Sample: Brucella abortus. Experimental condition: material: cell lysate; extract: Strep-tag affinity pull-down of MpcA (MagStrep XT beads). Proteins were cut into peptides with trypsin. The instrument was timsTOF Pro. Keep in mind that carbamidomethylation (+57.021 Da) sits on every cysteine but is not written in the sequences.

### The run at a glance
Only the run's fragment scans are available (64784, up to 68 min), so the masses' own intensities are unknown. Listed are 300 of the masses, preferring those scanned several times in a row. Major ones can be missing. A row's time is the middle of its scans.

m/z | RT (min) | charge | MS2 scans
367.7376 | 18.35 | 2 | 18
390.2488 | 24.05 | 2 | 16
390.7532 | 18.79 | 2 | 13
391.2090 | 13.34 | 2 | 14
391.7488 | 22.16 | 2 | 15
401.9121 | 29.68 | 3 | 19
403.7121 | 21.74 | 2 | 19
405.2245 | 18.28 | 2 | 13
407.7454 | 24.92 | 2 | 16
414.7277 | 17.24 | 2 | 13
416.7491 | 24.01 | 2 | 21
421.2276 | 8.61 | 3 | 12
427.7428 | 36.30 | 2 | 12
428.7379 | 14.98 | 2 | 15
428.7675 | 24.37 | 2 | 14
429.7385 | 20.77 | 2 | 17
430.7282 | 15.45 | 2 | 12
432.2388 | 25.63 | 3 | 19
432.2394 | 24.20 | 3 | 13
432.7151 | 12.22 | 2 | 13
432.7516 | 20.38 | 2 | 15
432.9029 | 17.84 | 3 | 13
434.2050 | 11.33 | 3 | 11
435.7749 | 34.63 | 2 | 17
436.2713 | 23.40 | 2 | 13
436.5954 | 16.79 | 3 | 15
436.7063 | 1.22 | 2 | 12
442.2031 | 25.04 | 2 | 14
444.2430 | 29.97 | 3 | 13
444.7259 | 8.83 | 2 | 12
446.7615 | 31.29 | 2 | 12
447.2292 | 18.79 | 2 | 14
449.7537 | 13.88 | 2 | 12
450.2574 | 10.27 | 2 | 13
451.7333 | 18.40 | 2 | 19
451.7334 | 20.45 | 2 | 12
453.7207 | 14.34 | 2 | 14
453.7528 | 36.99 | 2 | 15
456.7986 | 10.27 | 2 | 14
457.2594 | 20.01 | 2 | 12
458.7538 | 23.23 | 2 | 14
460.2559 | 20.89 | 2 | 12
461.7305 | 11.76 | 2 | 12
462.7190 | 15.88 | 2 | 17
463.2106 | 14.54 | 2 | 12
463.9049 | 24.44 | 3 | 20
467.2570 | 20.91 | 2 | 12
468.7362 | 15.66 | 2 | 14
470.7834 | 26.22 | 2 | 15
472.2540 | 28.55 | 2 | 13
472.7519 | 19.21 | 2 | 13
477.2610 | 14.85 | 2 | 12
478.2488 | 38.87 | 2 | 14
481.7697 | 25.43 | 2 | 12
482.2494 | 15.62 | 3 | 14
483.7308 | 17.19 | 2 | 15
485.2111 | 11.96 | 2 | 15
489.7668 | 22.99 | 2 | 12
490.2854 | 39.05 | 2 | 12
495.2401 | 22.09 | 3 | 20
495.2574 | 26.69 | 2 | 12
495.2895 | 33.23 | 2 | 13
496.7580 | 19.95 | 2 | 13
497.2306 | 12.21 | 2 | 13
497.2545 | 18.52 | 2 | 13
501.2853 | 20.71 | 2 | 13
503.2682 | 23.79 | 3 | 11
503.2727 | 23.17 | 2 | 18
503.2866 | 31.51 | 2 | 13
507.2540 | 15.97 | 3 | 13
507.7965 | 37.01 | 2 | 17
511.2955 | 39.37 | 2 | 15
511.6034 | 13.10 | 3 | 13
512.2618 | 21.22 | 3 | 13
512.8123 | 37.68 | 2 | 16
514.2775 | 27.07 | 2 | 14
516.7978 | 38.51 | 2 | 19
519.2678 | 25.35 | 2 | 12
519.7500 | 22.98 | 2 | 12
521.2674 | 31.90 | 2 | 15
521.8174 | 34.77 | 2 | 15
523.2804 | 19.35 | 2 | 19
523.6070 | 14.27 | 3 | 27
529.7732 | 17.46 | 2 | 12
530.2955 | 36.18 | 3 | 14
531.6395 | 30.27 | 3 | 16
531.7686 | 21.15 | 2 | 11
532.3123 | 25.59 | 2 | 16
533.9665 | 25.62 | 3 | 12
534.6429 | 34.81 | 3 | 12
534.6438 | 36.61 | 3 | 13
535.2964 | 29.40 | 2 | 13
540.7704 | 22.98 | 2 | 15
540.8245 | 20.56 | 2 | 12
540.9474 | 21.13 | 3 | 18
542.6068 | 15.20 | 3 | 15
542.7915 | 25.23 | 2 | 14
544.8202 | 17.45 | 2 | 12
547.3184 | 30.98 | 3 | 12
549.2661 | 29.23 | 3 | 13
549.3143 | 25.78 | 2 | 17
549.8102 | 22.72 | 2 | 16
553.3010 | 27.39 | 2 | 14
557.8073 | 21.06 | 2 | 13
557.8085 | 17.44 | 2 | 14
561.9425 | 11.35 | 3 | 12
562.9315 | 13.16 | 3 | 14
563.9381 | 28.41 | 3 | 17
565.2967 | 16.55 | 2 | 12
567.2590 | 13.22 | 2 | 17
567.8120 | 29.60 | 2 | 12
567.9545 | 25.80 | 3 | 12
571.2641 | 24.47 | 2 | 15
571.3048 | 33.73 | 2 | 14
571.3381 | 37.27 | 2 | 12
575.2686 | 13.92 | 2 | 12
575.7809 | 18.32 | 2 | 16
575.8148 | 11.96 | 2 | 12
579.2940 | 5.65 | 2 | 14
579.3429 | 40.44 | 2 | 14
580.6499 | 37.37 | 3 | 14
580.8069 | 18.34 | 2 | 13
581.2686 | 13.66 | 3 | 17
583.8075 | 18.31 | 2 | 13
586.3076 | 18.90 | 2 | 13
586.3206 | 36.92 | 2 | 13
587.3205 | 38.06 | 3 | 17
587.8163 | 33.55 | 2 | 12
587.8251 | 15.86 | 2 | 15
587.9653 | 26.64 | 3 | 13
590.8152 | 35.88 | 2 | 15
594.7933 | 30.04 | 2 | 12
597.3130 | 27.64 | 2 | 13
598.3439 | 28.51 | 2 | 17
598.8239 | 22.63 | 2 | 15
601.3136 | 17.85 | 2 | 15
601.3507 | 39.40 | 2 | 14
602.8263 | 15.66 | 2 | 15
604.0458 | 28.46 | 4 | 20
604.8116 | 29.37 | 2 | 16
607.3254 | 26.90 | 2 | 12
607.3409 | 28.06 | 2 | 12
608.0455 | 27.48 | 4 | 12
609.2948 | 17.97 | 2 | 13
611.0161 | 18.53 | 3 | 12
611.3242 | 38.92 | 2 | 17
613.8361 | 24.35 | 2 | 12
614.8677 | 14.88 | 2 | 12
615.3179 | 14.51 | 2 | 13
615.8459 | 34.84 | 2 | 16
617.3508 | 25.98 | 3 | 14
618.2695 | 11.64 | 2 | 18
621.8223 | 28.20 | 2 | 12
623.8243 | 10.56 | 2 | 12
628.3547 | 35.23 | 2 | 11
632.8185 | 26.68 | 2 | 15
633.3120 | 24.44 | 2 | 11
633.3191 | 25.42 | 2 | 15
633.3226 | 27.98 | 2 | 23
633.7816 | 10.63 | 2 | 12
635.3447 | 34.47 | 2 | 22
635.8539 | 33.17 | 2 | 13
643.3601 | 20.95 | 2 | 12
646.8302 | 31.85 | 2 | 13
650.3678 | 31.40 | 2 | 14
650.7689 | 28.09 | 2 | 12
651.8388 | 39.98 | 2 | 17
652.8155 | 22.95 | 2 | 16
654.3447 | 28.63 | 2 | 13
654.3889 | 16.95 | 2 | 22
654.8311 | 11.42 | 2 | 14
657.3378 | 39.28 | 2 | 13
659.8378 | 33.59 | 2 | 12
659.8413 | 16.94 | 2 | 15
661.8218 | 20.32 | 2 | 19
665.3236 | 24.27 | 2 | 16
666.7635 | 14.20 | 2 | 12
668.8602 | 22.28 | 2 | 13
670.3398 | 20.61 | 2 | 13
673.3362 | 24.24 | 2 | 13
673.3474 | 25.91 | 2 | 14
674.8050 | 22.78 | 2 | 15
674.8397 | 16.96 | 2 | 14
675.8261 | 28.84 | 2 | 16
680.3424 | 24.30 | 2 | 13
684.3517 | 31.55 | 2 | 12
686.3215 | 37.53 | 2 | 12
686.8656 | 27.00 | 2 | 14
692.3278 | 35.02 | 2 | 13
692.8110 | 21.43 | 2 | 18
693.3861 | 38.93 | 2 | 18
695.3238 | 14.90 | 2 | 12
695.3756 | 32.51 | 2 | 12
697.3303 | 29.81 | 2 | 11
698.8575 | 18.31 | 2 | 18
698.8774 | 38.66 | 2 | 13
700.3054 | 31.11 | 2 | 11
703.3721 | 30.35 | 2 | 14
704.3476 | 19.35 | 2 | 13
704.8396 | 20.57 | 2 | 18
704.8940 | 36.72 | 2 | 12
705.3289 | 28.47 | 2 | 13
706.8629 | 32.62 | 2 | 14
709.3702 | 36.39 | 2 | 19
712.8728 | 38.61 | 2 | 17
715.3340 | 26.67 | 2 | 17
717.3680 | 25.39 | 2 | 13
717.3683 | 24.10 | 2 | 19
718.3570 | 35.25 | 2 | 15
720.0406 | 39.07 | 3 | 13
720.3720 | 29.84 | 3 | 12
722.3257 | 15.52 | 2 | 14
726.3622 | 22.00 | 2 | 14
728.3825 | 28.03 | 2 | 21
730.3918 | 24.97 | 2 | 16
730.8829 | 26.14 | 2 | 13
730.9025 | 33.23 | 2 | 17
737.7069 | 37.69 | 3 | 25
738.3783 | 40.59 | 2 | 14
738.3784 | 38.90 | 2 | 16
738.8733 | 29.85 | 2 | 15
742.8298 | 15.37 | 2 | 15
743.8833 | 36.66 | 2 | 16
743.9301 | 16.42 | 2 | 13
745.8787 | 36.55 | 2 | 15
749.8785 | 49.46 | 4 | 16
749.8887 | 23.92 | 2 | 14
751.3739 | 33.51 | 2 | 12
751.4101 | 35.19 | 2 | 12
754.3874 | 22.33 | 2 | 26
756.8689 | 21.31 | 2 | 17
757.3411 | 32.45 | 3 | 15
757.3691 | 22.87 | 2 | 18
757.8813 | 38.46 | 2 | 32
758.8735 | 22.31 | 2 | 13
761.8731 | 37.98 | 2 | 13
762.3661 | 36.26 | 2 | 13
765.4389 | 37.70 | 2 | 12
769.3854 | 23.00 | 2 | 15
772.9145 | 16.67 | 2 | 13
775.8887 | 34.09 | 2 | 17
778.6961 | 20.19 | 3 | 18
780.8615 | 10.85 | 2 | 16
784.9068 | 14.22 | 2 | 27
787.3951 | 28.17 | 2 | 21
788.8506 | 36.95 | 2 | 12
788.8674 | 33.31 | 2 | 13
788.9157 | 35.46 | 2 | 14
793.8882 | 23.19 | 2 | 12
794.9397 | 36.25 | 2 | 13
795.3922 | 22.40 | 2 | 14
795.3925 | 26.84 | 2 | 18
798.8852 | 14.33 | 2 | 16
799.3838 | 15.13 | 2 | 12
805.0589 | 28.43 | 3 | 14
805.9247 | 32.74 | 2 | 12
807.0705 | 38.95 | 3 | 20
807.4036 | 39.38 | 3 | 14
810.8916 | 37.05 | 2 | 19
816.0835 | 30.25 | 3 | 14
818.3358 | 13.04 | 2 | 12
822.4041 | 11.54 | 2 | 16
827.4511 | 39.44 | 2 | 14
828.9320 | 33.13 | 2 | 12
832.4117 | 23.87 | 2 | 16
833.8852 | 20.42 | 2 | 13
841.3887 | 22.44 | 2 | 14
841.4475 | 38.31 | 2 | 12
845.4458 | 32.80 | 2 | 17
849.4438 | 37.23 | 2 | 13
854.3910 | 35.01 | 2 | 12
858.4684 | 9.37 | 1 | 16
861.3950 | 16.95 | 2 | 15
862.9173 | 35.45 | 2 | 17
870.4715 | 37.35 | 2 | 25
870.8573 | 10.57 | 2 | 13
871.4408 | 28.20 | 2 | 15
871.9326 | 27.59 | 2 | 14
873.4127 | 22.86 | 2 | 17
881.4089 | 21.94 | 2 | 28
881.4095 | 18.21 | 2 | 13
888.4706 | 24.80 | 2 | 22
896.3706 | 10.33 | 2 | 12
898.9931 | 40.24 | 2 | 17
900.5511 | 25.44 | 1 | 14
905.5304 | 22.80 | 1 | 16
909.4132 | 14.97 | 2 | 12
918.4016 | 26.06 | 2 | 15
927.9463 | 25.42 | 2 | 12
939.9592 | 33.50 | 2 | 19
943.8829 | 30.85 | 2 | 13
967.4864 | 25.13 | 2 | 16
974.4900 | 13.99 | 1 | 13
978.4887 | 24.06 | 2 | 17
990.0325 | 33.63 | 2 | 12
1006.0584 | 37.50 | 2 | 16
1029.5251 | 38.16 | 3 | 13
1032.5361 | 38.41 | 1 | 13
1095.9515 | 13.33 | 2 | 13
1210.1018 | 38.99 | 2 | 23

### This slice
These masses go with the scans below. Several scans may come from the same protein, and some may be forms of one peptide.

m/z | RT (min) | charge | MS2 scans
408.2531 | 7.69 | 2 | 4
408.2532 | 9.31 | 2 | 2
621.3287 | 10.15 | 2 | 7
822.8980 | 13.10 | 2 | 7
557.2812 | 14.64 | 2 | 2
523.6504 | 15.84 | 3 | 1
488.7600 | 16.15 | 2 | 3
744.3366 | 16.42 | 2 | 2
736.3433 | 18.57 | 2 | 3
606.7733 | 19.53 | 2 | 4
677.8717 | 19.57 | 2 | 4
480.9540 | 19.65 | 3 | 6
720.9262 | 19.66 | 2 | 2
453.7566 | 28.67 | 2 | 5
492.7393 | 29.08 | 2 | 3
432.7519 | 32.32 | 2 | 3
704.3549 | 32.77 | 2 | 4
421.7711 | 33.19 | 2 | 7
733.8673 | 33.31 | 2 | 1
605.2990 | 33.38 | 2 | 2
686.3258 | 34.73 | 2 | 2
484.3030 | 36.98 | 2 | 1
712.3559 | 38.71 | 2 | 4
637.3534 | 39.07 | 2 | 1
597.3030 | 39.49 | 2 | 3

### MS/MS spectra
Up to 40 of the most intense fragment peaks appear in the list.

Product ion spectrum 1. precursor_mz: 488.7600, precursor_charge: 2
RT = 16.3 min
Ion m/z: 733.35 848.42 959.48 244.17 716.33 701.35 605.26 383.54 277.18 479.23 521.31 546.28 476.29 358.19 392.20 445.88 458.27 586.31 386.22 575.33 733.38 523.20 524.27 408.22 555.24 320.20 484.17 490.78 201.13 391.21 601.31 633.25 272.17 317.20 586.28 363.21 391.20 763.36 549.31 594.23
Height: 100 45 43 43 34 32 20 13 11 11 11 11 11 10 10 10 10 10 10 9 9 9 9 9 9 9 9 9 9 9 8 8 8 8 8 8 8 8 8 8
Best candidate: KFDINDPK
Confidence: high
Assignments:
733.35: b6
848.42: y7
244.17: y2
716.33: b6-NH3
701.35: y6
586.31: y5
601.31: b5-NH3
363.21: a3
391.20: b3

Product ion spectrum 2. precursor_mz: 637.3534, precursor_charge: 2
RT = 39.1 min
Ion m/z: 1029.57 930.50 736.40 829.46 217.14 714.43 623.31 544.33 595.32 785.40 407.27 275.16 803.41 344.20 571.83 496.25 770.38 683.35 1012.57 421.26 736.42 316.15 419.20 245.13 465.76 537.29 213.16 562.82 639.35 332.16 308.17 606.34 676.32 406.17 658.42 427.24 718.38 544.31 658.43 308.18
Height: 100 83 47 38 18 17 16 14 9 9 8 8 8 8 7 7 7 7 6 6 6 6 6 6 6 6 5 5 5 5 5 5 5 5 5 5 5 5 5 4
Best candidate: MIVTDGIHLFK
Confidence: high
Assignments:
1029.57: y9
930.50: y8
829.46: y7
217.14: a2
714.43: y6
544.33: y4
407.27: y3
344.20: b3
571.83: y10^2
421.26: internal GIHL
245.13: b2
465.76: y8^2
213.16: internal IV
308.17: internal GIH
427.24: b4-H2O

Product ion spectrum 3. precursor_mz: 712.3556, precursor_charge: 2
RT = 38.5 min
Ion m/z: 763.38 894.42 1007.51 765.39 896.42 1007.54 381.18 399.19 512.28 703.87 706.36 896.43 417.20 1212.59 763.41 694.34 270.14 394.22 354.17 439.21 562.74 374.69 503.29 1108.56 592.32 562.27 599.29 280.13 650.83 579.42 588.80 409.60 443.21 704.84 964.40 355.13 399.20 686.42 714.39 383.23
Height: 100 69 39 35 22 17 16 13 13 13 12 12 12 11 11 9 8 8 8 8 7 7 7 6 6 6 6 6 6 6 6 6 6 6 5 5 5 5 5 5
Best candidate: DVTTLMGNAQAFR
Confidence: high
Assignments:
763.38: y7
894.42: y8
1007.51: y9
399.19: b4-H2O
512.28: b5-H2O
706.36: y6
417.20: b4
1108.56: y10
592.32: y5

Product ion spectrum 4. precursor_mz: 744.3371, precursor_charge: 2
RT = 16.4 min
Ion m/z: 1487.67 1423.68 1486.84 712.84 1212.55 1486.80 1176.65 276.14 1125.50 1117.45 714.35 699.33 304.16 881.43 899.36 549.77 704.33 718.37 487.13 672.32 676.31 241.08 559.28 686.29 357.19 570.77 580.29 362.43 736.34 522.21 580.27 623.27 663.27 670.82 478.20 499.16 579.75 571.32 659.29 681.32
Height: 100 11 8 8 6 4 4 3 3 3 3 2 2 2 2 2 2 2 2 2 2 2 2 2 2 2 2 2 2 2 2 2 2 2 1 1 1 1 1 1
Best candidate: M(+15.99)KSDEYEATLER
Confidence: fairly high
Assignments:
1487.67: precursor
1212.55: y10
276.14: b2
1125.50: y9
304.16: y2
881.43: y7
899.36: b7
718.37: y6
670.82: y11^2
478.20: b4
571.32: y5-H2O

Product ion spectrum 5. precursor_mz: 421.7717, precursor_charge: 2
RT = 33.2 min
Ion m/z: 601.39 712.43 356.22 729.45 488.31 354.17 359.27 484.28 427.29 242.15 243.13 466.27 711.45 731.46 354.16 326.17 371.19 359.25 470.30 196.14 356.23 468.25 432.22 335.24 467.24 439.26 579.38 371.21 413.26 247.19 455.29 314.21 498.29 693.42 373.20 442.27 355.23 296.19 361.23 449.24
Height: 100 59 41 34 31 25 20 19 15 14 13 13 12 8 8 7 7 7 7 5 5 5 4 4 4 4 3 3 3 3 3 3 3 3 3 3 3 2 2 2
Best candidate: LQIELVK
Confidence: high
Assignments:
601.39: y5
712.43: y6-NH3
356.22: y6-H2O^2
729.45: y6
488.31: y4
359.27: y3
484.28: b4
242.15: b2
243.13: internal IE
466.27: b4-H2O
711.45: y6-H2O
371.19: internal QIE
470.30: y4-H2O
467.24: b4-NH3
413.26: precursor-NH3^2
455.29: internal IELV
355.23: b3

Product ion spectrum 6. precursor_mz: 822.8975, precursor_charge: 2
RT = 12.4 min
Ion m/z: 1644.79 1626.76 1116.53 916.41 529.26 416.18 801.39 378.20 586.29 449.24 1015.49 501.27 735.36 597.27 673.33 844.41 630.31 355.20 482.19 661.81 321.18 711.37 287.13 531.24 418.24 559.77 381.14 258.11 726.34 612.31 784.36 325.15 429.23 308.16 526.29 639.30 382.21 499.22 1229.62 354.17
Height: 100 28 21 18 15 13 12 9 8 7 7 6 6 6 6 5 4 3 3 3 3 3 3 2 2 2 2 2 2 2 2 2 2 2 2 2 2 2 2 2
Best candidate: no confident match

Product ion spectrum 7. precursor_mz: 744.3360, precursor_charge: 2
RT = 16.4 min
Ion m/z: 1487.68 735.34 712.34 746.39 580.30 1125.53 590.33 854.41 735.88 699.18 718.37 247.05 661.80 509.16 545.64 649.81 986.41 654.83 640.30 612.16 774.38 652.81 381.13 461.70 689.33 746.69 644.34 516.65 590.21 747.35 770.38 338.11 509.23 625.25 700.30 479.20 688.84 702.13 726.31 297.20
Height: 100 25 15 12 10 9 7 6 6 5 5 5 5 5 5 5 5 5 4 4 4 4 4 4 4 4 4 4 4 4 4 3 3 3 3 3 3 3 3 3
Best candidate: M(+15.99)KSDEYEATLER
Confidence: low
Assignments:
1487.68: precursor
735.34: precursor-H2O^2
712.34: precursor-CH4SO^2
1125.53: y9
718.37: y6
661.80: y11-H2O^2
590.21: b5-NH3

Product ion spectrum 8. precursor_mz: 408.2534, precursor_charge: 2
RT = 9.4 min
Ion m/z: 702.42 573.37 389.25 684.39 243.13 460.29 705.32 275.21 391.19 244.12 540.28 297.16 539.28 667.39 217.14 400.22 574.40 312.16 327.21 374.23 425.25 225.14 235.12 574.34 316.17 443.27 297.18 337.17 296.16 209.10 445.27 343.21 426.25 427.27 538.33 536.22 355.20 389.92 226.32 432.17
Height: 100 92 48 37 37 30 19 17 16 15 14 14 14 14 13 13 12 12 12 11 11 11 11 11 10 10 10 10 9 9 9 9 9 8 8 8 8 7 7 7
Best candidate: IEIANKK
Confidence: high
Assignments:
702.42: y6
573.37: y5
389.25: y3
243.13: b2
460.29: y4
275.21: y2
443.27: y4-NH3

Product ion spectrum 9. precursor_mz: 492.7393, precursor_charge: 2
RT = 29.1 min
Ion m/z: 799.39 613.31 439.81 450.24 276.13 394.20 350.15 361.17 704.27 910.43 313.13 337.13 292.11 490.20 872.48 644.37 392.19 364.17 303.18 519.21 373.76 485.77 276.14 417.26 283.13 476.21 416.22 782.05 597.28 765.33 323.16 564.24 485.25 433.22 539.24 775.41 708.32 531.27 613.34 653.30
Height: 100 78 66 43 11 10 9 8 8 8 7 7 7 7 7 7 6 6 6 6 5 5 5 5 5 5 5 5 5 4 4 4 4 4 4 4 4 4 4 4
Best candidate: GQWYFQR
Confidence: high
Assignments:
799.39: y5
613.31: y4
450.24: y3
350.15: internal WY
910.43: y6-NH3
303.18: y2
433.22: y3-NH3

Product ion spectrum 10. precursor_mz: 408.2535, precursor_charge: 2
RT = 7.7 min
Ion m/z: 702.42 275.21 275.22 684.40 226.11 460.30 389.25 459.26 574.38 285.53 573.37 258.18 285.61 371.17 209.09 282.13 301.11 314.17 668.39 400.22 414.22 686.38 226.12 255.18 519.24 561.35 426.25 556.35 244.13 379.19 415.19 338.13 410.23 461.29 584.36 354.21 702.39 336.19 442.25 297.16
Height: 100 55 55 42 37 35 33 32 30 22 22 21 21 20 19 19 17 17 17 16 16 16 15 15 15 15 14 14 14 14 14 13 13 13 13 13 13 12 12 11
The same precursor as scan 8, but 2 min earlier. Recurring here: that scan's y2, y3, y4, y5 and y6.
Best candidate: IEIANKK
Confidence: fairly high
Assignments:
702.42: y6
275.21: y2
684.40: y6-H2O
460.30: y4
389.25: y3
573.37: y5
258.18: y2-NH3
314.17: internal EIA
556.35: y5-NH3

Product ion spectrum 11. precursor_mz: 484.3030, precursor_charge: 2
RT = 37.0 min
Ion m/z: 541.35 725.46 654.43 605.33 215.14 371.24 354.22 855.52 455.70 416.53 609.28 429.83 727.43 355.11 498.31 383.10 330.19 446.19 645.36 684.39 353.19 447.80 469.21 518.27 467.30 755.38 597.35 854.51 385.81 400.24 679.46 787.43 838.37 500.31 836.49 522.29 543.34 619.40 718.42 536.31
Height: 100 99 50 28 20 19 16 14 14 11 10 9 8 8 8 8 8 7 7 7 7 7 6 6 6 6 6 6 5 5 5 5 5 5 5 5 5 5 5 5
Best candidate: LEALGLPVR
Confidence: high
Assignments:
541.35: y5
725.46: y7
654.43: y6
215.14: a2
371.24: y3
354.22: y3-NH3
467.30: y4-NH3
597.35: b6
854.51: y8
836.49: y8-H2O

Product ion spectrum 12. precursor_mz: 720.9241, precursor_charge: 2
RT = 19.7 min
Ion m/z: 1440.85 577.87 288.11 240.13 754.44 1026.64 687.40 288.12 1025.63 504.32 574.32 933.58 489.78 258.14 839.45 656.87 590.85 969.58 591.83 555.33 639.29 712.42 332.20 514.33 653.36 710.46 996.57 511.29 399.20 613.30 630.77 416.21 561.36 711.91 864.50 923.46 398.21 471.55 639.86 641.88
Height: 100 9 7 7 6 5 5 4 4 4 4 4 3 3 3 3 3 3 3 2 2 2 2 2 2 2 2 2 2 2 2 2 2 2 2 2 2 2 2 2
Best candidate: SAEKPIKIEIANK
Confidence: high
Assignments:
1440.85: precursor
754.44: b7
1026.64: y9 iso1
687.40: y6
288.12: b3
1025.63: y9
504.32: y9-H2O^2
574.32: y5
489.78: b9-H2O^2
590.85: b11^2
555.33: b10^2
712.42: precursor-NH3^2
332.20: y3
996.57: b9
416.21: b4
711.91: precursor-H2O^2
398.21: b4-H2O
641.88: y11^2

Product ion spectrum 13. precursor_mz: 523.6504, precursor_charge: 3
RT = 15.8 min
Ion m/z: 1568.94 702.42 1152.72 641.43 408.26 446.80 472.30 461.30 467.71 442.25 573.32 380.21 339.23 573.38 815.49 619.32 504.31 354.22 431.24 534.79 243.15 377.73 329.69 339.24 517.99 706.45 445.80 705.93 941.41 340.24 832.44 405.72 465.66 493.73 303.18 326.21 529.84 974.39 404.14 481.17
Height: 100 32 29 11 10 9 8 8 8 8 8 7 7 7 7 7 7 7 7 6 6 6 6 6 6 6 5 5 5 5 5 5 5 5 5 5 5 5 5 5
Compared with scan 12, the neutral mass is about 128.10 Da heavier. Moved by the same mass, divided by the ion's charge: that scan's y5 to 702.42 (y6 here), y6 to 815.49 (y7 here), y11^2 to 705.93 (y12^2 here).
Best candidate: SAEKPIKIEIANKK
Confidence: fairly high
Assignments:
1568.94: precursor
702.42: y6
641.43: y11^2
408.26: y7^2
472.30: y8^2
573.38: y5
815.49: y7
377.73: b7^2
339.24: internal KPI
705.93: y12^2

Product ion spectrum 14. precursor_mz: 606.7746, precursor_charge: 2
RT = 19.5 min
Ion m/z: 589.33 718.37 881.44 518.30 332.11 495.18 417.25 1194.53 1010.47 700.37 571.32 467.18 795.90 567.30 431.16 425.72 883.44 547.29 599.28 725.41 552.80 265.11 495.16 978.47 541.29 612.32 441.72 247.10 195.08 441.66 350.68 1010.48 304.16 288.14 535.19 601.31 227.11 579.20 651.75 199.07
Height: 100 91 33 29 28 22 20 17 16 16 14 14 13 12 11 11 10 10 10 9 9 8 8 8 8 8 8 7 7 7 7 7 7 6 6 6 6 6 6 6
Relative to scan 4, this peptide measures about 275.12 Da lighter. Recurring here: scan 4's y2, y6 and y7.
Best candidate: SDEYEATLER
Confidence: high
Assignments:
589.33: y5
718.37: y6
881.44: y7
518.30: y4
332.11: b3
495.18: b4
417.25: y3
700.37: y6-H2O
571.32: y5-H2O
1010.48: y8
304.16: y2

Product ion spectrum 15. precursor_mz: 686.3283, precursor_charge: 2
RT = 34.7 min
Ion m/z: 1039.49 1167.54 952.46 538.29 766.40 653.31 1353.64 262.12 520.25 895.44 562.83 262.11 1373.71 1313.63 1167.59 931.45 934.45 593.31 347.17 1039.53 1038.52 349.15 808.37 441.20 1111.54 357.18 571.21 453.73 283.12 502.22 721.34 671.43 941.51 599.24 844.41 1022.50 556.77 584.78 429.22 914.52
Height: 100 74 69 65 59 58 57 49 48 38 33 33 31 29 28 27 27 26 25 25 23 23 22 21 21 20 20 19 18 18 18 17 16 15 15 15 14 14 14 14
Best candidate: not identified

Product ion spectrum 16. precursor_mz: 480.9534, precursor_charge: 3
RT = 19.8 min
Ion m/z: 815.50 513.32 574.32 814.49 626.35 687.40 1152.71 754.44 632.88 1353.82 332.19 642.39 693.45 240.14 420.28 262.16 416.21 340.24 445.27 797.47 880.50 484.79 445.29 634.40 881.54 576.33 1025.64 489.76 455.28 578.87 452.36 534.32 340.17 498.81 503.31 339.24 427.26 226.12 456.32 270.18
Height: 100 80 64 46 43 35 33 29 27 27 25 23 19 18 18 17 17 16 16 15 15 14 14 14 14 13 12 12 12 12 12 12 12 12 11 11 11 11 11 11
Same neutral mass as scan 12, at another charge and at about the same time. The peaks in common include scan 12's b4, b7, y3, y5, y6 and y9.
Best candidate: SAEKPIKIEIANK
Confidence: high
Assignments:
815.50: y7
513.32: y9^2
574.32: y5
626.35: b6
687.40: y6
754.44: b7
632.88: y11-H2O^2
1353.82: y12
332.19: y3
416.21: b4
445.27: y4
797.47: y7-H2O
1025.64: y9
339.24: internal KPI

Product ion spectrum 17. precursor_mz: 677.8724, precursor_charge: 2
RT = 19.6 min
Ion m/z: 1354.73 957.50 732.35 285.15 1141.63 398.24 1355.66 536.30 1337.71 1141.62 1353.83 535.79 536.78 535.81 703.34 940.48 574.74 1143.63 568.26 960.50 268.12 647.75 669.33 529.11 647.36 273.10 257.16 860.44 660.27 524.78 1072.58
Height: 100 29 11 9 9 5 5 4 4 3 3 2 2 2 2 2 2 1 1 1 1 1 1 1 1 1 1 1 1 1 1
Best candidate: NVALPKPTETER
Confidence: fairly high
Assignments:
1354.73: precursor
957.50: y8
732.35: y6
285.15: b3
398.24: b4
1141.62: y10
535.79: y9^2
940.48: y8-NH3
860.44: y7

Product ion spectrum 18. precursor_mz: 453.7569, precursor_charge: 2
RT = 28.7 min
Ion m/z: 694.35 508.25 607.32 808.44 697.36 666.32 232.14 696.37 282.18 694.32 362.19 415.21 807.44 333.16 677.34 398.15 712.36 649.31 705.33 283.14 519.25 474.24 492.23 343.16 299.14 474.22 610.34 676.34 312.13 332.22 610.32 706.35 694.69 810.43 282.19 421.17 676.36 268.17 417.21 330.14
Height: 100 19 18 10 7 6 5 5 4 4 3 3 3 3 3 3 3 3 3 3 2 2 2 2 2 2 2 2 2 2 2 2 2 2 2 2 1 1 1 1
Best candidate: VISVFEGR
Confidence: high
Assignments:
694.35: y6
508.25: y4
607.32: y5
232.14: y2
282.18: b3-H2O
807.44: y7
677.34: y6-NH3
676.34: y6-H2O

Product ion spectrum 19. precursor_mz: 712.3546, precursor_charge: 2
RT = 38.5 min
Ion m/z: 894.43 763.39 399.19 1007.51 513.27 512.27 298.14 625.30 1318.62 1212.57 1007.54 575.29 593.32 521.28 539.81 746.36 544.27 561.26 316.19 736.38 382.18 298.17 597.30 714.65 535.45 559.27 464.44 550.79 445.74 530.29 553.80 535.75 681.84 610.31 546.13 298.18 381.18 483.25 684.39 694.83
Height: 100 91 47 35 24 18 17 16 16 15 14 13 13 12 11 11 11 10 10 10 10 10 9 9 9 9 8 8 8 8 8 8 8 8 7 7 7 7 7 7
Same precursor as scan 3 and at about the same time. Shared peaks include that scan's y7, y8 and y9.
Best candidate: DVTTLMGNAQAFR
Confidence: fairly high
Assignments:
894.43: y8
763.39: y7
399.19: b4-H2O
1007.51: y9
512.27: b5-H2O
298.14: b3-H2O
575.29: y5-NH3
521.28: y4
746.36: y7-NH3
316.19: internal TTL
530.29: b5

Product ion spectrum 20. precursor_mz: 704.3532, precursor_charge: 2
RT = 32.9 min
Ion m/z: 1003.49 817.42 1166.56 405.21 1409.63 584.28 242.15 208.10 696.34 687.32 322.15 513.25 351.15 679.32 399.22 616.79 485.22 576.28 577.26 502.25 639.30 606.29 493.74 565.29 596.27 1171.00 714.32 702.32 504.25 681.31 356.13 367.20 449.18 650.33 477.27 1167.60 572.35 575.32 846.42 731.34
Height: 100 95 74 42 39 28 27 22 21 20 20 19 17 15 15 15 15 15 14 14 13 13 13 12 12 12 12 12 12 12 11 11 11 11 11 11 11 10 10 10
Best candidate: LQYWLQNTGER
Confidence: fairly high
Assignments:
1003.49: y8
817.42: y7
1166.56: y9
405.21: b3
502.25: y8^2
639.30: y10-NH3^2
493.74: y8-NH3^2

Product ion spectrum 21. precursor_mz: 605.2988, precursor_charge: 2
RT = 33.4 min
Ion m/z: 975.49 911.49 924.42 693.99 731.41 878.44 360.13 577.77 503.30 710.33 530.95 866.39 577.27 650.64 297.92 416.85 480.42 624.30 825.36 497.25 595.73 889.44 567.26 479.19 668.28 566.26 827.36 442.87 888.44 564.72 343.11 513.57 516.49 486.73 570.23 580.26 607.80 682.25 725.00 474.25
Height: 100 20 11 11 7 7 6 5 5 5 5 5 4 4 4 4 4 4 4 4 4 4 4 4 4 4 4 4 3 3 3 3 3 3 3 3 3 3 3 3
Best candidate: FSPM(+15.99)DIAGISR
Confidence: fairly high
Assignments:
975.49: y9
911.49: y9-CH4SO
731.41: y7
878.44: y8
503.30: y5
479.19: b4

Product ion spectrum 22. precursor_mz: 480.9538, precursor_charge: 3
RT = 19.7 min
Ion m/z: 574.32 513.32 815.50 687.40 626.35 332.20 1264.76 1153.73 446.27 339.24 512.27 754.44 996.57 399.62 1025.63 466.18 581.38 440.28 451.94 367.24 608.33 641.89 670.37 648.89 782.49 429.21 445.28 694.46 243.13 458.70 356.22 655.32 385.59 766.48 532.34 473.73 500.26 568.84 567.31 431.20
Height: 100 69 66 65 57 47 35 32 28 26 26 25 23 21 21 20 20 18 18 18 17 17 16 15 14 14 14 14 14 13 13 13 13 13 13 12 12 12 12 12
The same precursor as scan 16 and at about the same time. Shared peaks include scan 16's b7, y3, y4, y5, y6, y7, y9 and y9^2.
Best candidate: SAEKPIKIEIANK
Confidence: high
Assignments:
574.32: y5
513.32: y9^2
815.50: y7
687.40: y6
626.35: b6
332.20: y3
1264.76: y11-H2O
1153.73: y10
339.24: internal KPI
754.44: b7
996.57: b9
1025.63: y9
451.94: y12^3
608.33: b6-H2O
641.89: y11^2
670.37: y6-NH3
445.28: y4
243.13: internal IE
356.22: internal IEI

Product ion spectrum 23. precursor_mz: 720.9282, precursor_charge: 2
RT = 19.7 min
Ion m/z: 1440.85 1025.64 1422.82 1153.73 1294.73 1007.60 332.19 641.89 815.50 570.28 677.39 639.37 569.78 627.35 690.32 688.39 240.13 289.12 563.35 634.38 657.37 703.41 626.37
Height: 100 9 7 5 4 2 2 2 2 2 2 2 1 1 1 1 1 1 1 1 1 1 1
The same neutral mass as scan 22, at another charge and at about the same time. The peaks in common include that scan's y3, y7, y9, y10 and y11^2.
Best candidate: SAEKPIKIEIANK
Confidence: high
Assignments:
1440.85: precursor
1025.64: y9
1153.73: y10
1294.73: b12
332.19: y3
641.89: y11^2
815.50: y7
639.37: b12-NH3^2

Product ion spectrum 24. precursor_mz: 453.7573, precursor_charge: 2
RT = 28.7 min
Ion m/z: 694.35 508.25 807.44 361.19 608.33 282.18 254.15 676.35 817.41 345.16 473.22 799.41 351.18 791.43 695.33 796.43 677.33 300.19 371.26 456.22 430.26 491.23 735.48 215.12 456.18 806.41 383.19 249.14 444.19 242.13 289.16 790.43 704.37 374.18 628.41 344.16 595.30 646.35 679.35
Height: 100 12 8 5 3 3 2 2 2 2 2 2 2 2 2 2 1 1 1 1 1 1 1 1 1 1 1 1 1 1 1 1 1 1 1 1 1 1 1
The same precursor as scan 18 and at about the same time. Shared peaks include that scan's y4, y6 and y7.
Best candidate: VISVFEGR
Confidence: high
Assignments:
694.35: y6
508.25: y4
807.44: y7
361.19: y3
282.18: b3-H2O
677.33: y6-NH3
300.19: b3
491.23: y4-NH3
215.12: y2-NH3
344.16: y3-NH3

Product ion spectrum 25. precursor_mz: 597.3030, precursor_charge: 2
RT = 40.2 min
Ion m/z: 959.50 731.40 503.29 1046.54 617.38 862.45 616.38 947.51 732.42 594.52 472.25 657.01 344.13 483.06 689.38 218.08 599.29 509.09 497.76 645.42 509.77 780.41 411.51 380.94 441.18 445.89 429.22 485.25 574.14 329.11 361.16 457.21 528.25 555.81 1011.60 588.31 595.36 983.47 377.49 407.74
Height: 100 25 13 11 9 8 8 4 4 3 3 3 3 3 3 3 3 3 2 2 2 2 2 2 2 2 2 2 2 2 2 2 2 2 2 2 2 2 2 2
Relative to scan 21, this peptide measures about 15.99 Da lighter. Shared peaks include that scan's y5 and y7. Shifted by that mass: that scan's y8 to 862.45, y9 to 959.50.
Best candidate: FSPMDIAGISR
Confidence: high
Assignments:
959.50: y9
731.40: y7
503.29: y5
1046.54: y10
862.45: y8
616.38: y6
344.13: internal PMD
457.21: internal PMDI
528.25: internal PMDIA
588.31: precursor-H2O^2

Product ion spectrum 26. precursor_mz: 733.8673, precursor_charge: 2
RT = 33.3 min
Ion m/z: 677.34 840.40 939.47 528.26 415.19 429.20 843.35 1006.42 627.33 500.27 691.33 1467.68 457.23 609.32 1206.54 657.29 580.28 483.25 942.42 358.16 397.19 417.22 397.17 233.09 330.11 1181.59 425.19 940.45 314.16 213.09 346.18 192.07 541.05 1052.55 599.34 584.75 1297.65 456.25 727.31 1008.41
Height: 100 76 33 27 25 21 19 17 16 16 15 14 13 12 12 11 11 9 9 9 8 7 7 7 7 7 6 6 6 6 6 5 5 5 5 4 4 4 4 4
Best candidate: AVDELVYPYAGNR
Confidence: high
Assignments:
677.34: y6
840.40: y7
939.47: y8
528.26: b5
415.19: b4
627.33: b6
500.27: a5
457.23: internal VDEL
609.32: b6-H2O
580.28: y5
358.16: internal DEL
417.22: y4
397.17: b4-H2O
1181.59: y10
346.18: y3
1052.55: y9
599.34: a6
Further peaks fit a co-eluting peptide: EMSIYDAAM(+15.99)EYK [z=2] - y5 657.29, y7 843.35, y8 1006.42, y10 1206.54

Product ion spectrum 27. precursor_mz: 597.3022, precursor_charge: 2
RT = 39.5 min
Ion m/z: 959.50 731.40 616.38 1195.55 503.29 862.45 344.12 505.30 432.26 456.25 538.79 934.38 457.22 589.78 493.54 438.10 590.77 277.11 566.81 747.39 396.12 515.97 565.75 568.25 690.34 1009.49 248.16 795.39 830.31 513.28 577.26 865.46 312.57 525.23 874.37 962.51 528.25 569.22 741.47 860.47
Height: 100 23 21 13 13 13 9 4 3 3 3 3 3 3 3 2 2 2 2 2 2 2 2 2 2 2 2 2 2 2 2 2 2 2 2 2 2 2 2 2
The same precursor as scan 25. Shared peaks include that scan's y5, y6, y7, y8 and y9.
Best candidate: FSPMDIAGISR
Confidence: high
Assignments:
959.50: y9
731.40: y7
616.38: y6
503.29: y5
862.45: y8
432.26: y4

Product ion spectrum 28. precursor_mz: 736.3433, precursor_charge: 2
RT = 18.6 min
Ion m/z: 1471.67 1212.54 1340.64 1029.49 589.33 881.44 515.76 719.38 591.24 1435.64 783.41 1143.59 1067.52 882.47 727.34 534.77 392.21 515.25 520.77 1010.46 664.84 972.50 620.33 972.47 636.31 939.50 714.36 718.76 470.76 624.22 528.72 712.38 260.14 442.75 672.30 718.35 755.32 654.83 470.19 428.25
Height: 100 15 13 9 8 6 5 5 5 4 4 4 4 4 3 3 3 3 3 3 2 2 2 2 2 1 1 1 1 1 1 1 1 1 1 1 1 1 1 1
Against scan 14, this peptide measures about 259.14 Da heavier. Shared peaks include scan 14's y5, y7 and y8. Shifted by that mass: that scan's b3 to 591.24 (b5 here).
Best candidate: MKSDEYEATLER
Confidence: fairly high
Assignments:
1471.67: precursor
1212.54: y10
1340.64: y11
589.33: y5
881.44: y7
591.24: b5
727.34: precursor-H2O^2
1010.46: y8
260.14: b2

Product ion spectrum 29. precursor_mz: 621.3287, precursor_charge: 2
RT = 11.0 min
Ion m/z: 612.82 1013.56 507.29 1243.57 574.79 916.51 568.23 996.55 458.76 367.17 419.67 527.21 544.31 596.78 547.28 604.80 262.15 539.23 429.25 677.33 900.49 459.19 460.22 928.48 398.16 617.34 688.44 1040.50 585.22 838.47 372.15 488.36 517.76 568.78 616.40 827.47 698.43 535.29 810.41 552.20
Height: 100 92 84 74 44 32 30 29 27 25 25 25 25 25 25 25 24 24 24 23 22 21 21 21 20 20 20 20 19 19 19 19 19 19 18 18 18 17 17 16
Best candidate: NNPDNAELVKK
Confidence: fairly high
Assignments:
1013.56: y9
507.29: y9^2
916.51: y8
458.76: y8^2
527.21: internal PDNAE
398.16: internal PDNA
616.40: y5

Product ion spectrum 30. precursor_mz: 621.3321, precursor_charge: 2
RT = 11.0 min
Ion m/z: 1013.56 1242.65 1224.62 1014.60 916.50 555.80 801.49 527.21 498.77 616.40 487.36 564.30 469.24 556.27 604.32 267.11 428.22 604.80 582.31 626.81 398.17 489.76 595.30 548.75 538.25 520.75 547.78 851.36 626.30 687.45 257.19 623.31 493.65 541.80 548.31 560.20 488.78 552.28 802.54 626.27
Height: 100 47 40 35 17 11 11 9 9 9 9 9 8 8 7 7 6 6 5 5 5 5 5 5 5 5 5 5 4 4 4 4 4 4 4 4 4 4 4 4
Same precursor as scan 29 and at about the same time. Recurring here: scan 29's y5, y8 and y9.
Best candidate: NNPDNAELVKK
Confidence: high
Assignments:
1013.56: y9
916.50: y8
555.80: y10-NH3^2
801.49: y7
527.21: internal PDNAE
498.77: y9-NH3^2
616.40: y5
487.36: y4
564.30: y10^2
428.22: internal NAEL
851.36: b8-NH3
687.45: y6

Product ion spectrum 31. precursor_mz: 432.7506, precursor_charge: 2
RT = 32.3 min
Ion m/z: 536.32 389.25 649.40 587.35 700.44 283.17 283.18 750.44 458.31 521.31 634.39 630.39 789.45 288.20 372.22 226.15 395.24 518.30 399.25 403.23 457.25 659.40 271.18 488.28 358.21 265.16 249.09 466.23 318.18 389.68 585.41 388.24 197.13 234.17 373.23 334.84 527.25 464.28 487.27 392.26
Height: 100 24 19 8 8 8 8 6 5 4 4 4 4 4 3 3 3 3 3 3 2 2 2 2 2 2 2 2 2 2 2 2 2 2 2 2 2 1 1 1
Best candidate: GGTIFTIR
Confidence: high
Assignments:
536.32: y4
389.25: y3
649.40: y5
750.44: y6
789.45: y7-H2O
288.20: y2
372.22: y3-NH3
518.30: y4-H2O
271.18: y2-NH3

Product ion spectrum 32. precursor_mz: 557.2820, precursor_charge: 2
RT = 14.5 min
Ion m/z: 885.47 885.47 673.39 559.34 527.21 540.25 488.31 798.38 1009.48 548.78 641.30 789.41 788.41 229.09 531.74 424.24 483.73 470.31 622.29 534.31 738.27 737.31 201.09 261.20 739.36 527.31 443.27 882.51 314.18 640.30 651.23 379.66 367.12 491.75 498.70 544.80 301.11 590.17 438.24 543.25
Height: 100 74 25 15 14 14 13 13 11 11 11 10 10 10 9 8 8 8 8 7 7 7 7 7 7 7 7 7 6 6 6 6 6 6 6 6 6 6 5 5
Relative to scan 29, the neutral mass is about 128.09 Da lighter. Moved by the same mass: scan 29's y5 to 488.31 (y4 here), y8 to 788.41 (y7 here), y9 to 885.47 (y8 here).
Best candidate: NNPDNAELVK
Confidence: high
Assignments:
885.47: y8
673.39: y6
559.34: y5
527.21: internal PDNAE
488.31: y4
788.41: y7
229.09: b2
738.27: b7-NH3
491.75: y9-NH3^2
301.11: internal DNA

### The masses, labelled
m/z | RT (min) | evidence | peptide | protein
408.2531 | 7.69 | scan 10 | IEIANKK | ADP/GDP-polyphosphate phosphotransferase (Q57F61)
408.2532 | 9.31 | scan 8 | IEIANKK | ADP/GDP-polyphosphate phosphotransferase (Q57F61)
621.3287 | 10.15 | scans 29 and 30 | NNPDNAELVKK | BruAb1_1765
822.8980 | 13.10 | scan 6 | unknown | -
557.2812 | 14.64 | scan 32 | NNPDNAELVK | BruAb1_1765
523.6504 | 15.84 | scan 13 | SAEKPIKIEIANKK | ADP/GDP-polyphosphate phosphotransferase (Q57F61)
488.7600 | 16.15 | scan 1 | KFDINDPK | ADP/GDP-polyphosphate phosphotransferase (Q57F61)
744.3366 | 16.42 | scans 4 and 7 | M(+15.99)KSDEYEATLER | ADP/GDP-polyphosphate phosphotransferase (Q57F61)
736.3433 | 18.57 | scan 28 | MKSDEYEATLER | ADP/GDP-polyphosphate phosphotransferase (Q57F61)
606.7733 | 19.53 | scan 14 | SDEYEATLER | ADP/GDP-polyphosphate phosphotransferase (Q57F61)
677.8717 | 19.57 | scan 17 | NVALPKPTETER | ADP/GDP-polyphosphate phosphotransferase (Q57F61)
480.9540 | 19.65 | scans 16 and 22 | SAEKPIKIEIANK | ADP/GDP-polyphosphate phosphotransferase (Q57F61)
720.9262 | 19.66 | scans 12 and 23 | SAEKPIKIEIANK | ADP/GDP-polyphosphate phosphotransferase (Q57F61)
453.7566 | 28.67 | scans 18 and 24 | VISVFEGR | ADP/GDP-polyphosphate phosphotransferase (Q57F61)
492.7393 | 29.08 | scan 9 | GQWYFQR | ADP/GDP-polyphosphate phosphotransferase (Q57F61)
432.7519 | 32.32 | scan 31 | GGTIFTIR | ADP/GDP-polyphosphate phosphotransferase (Q57F61)
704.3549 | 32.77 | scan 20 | LQYWLQNTGER | ADP/GDP-polyphosphate phosphotransferase (Q57F61)
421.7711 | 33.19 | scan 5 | LQIELVK | ADP/GDP-polyphosphate phosphotransferase (Q57F61)
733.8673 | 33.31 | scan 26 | AVDELVYPYAGNR | apt
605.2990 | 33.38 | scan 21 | FSPM(+15.99)DIAGISR | ADP/GDP-polyphosphate phosphotransferase (Q57F61)
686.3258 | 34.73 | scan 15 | unknown | -
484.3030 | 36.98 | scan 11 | LEALGLPVR | apt
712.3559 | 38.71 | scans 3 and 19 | DVTTLMGNAQAFR | apt
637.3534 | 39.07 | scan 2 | MIVTDGIHLFK | ADP/GDP-polyphosphate phosphotransferase (Q57F61)
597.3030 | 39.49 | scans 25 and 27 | FSPMDIAGISR | ADP/GDP-polyphosphate phosphotransferase (Q57F61)

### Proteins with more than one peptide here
- Scans 1, 2, 4, 5, 8, 9, 10, 12, 13, 14, 16, 17, 18, 20, 21, 22, 23, 24, 25, 27, 28 and 31: 14 peptides of ADP/GDP-polyphosphate phosphotransferase (BruAb1_0323, Q57F61). These scans cover residues 20-33, 35-42, 63-100, 106-113, 123-141, 190-200 and 227-237 of its 319 residues. Scan 7 may belong here too.
- Scans 3, 11, 19 and 26: 3 peptides of Adenine phosphoribosyltransferase (apt, Q57BX7). These scans cover residues 28-40, 42-54 and 165-173 of its 181 residues.
- Scans 29, 30 and 32: 2 peptides of Leu/Ile/Val-binding protein homolog 2 (BruAb1_1765, Q57BA1). These scans cover residues 276-286 of its 371 residues.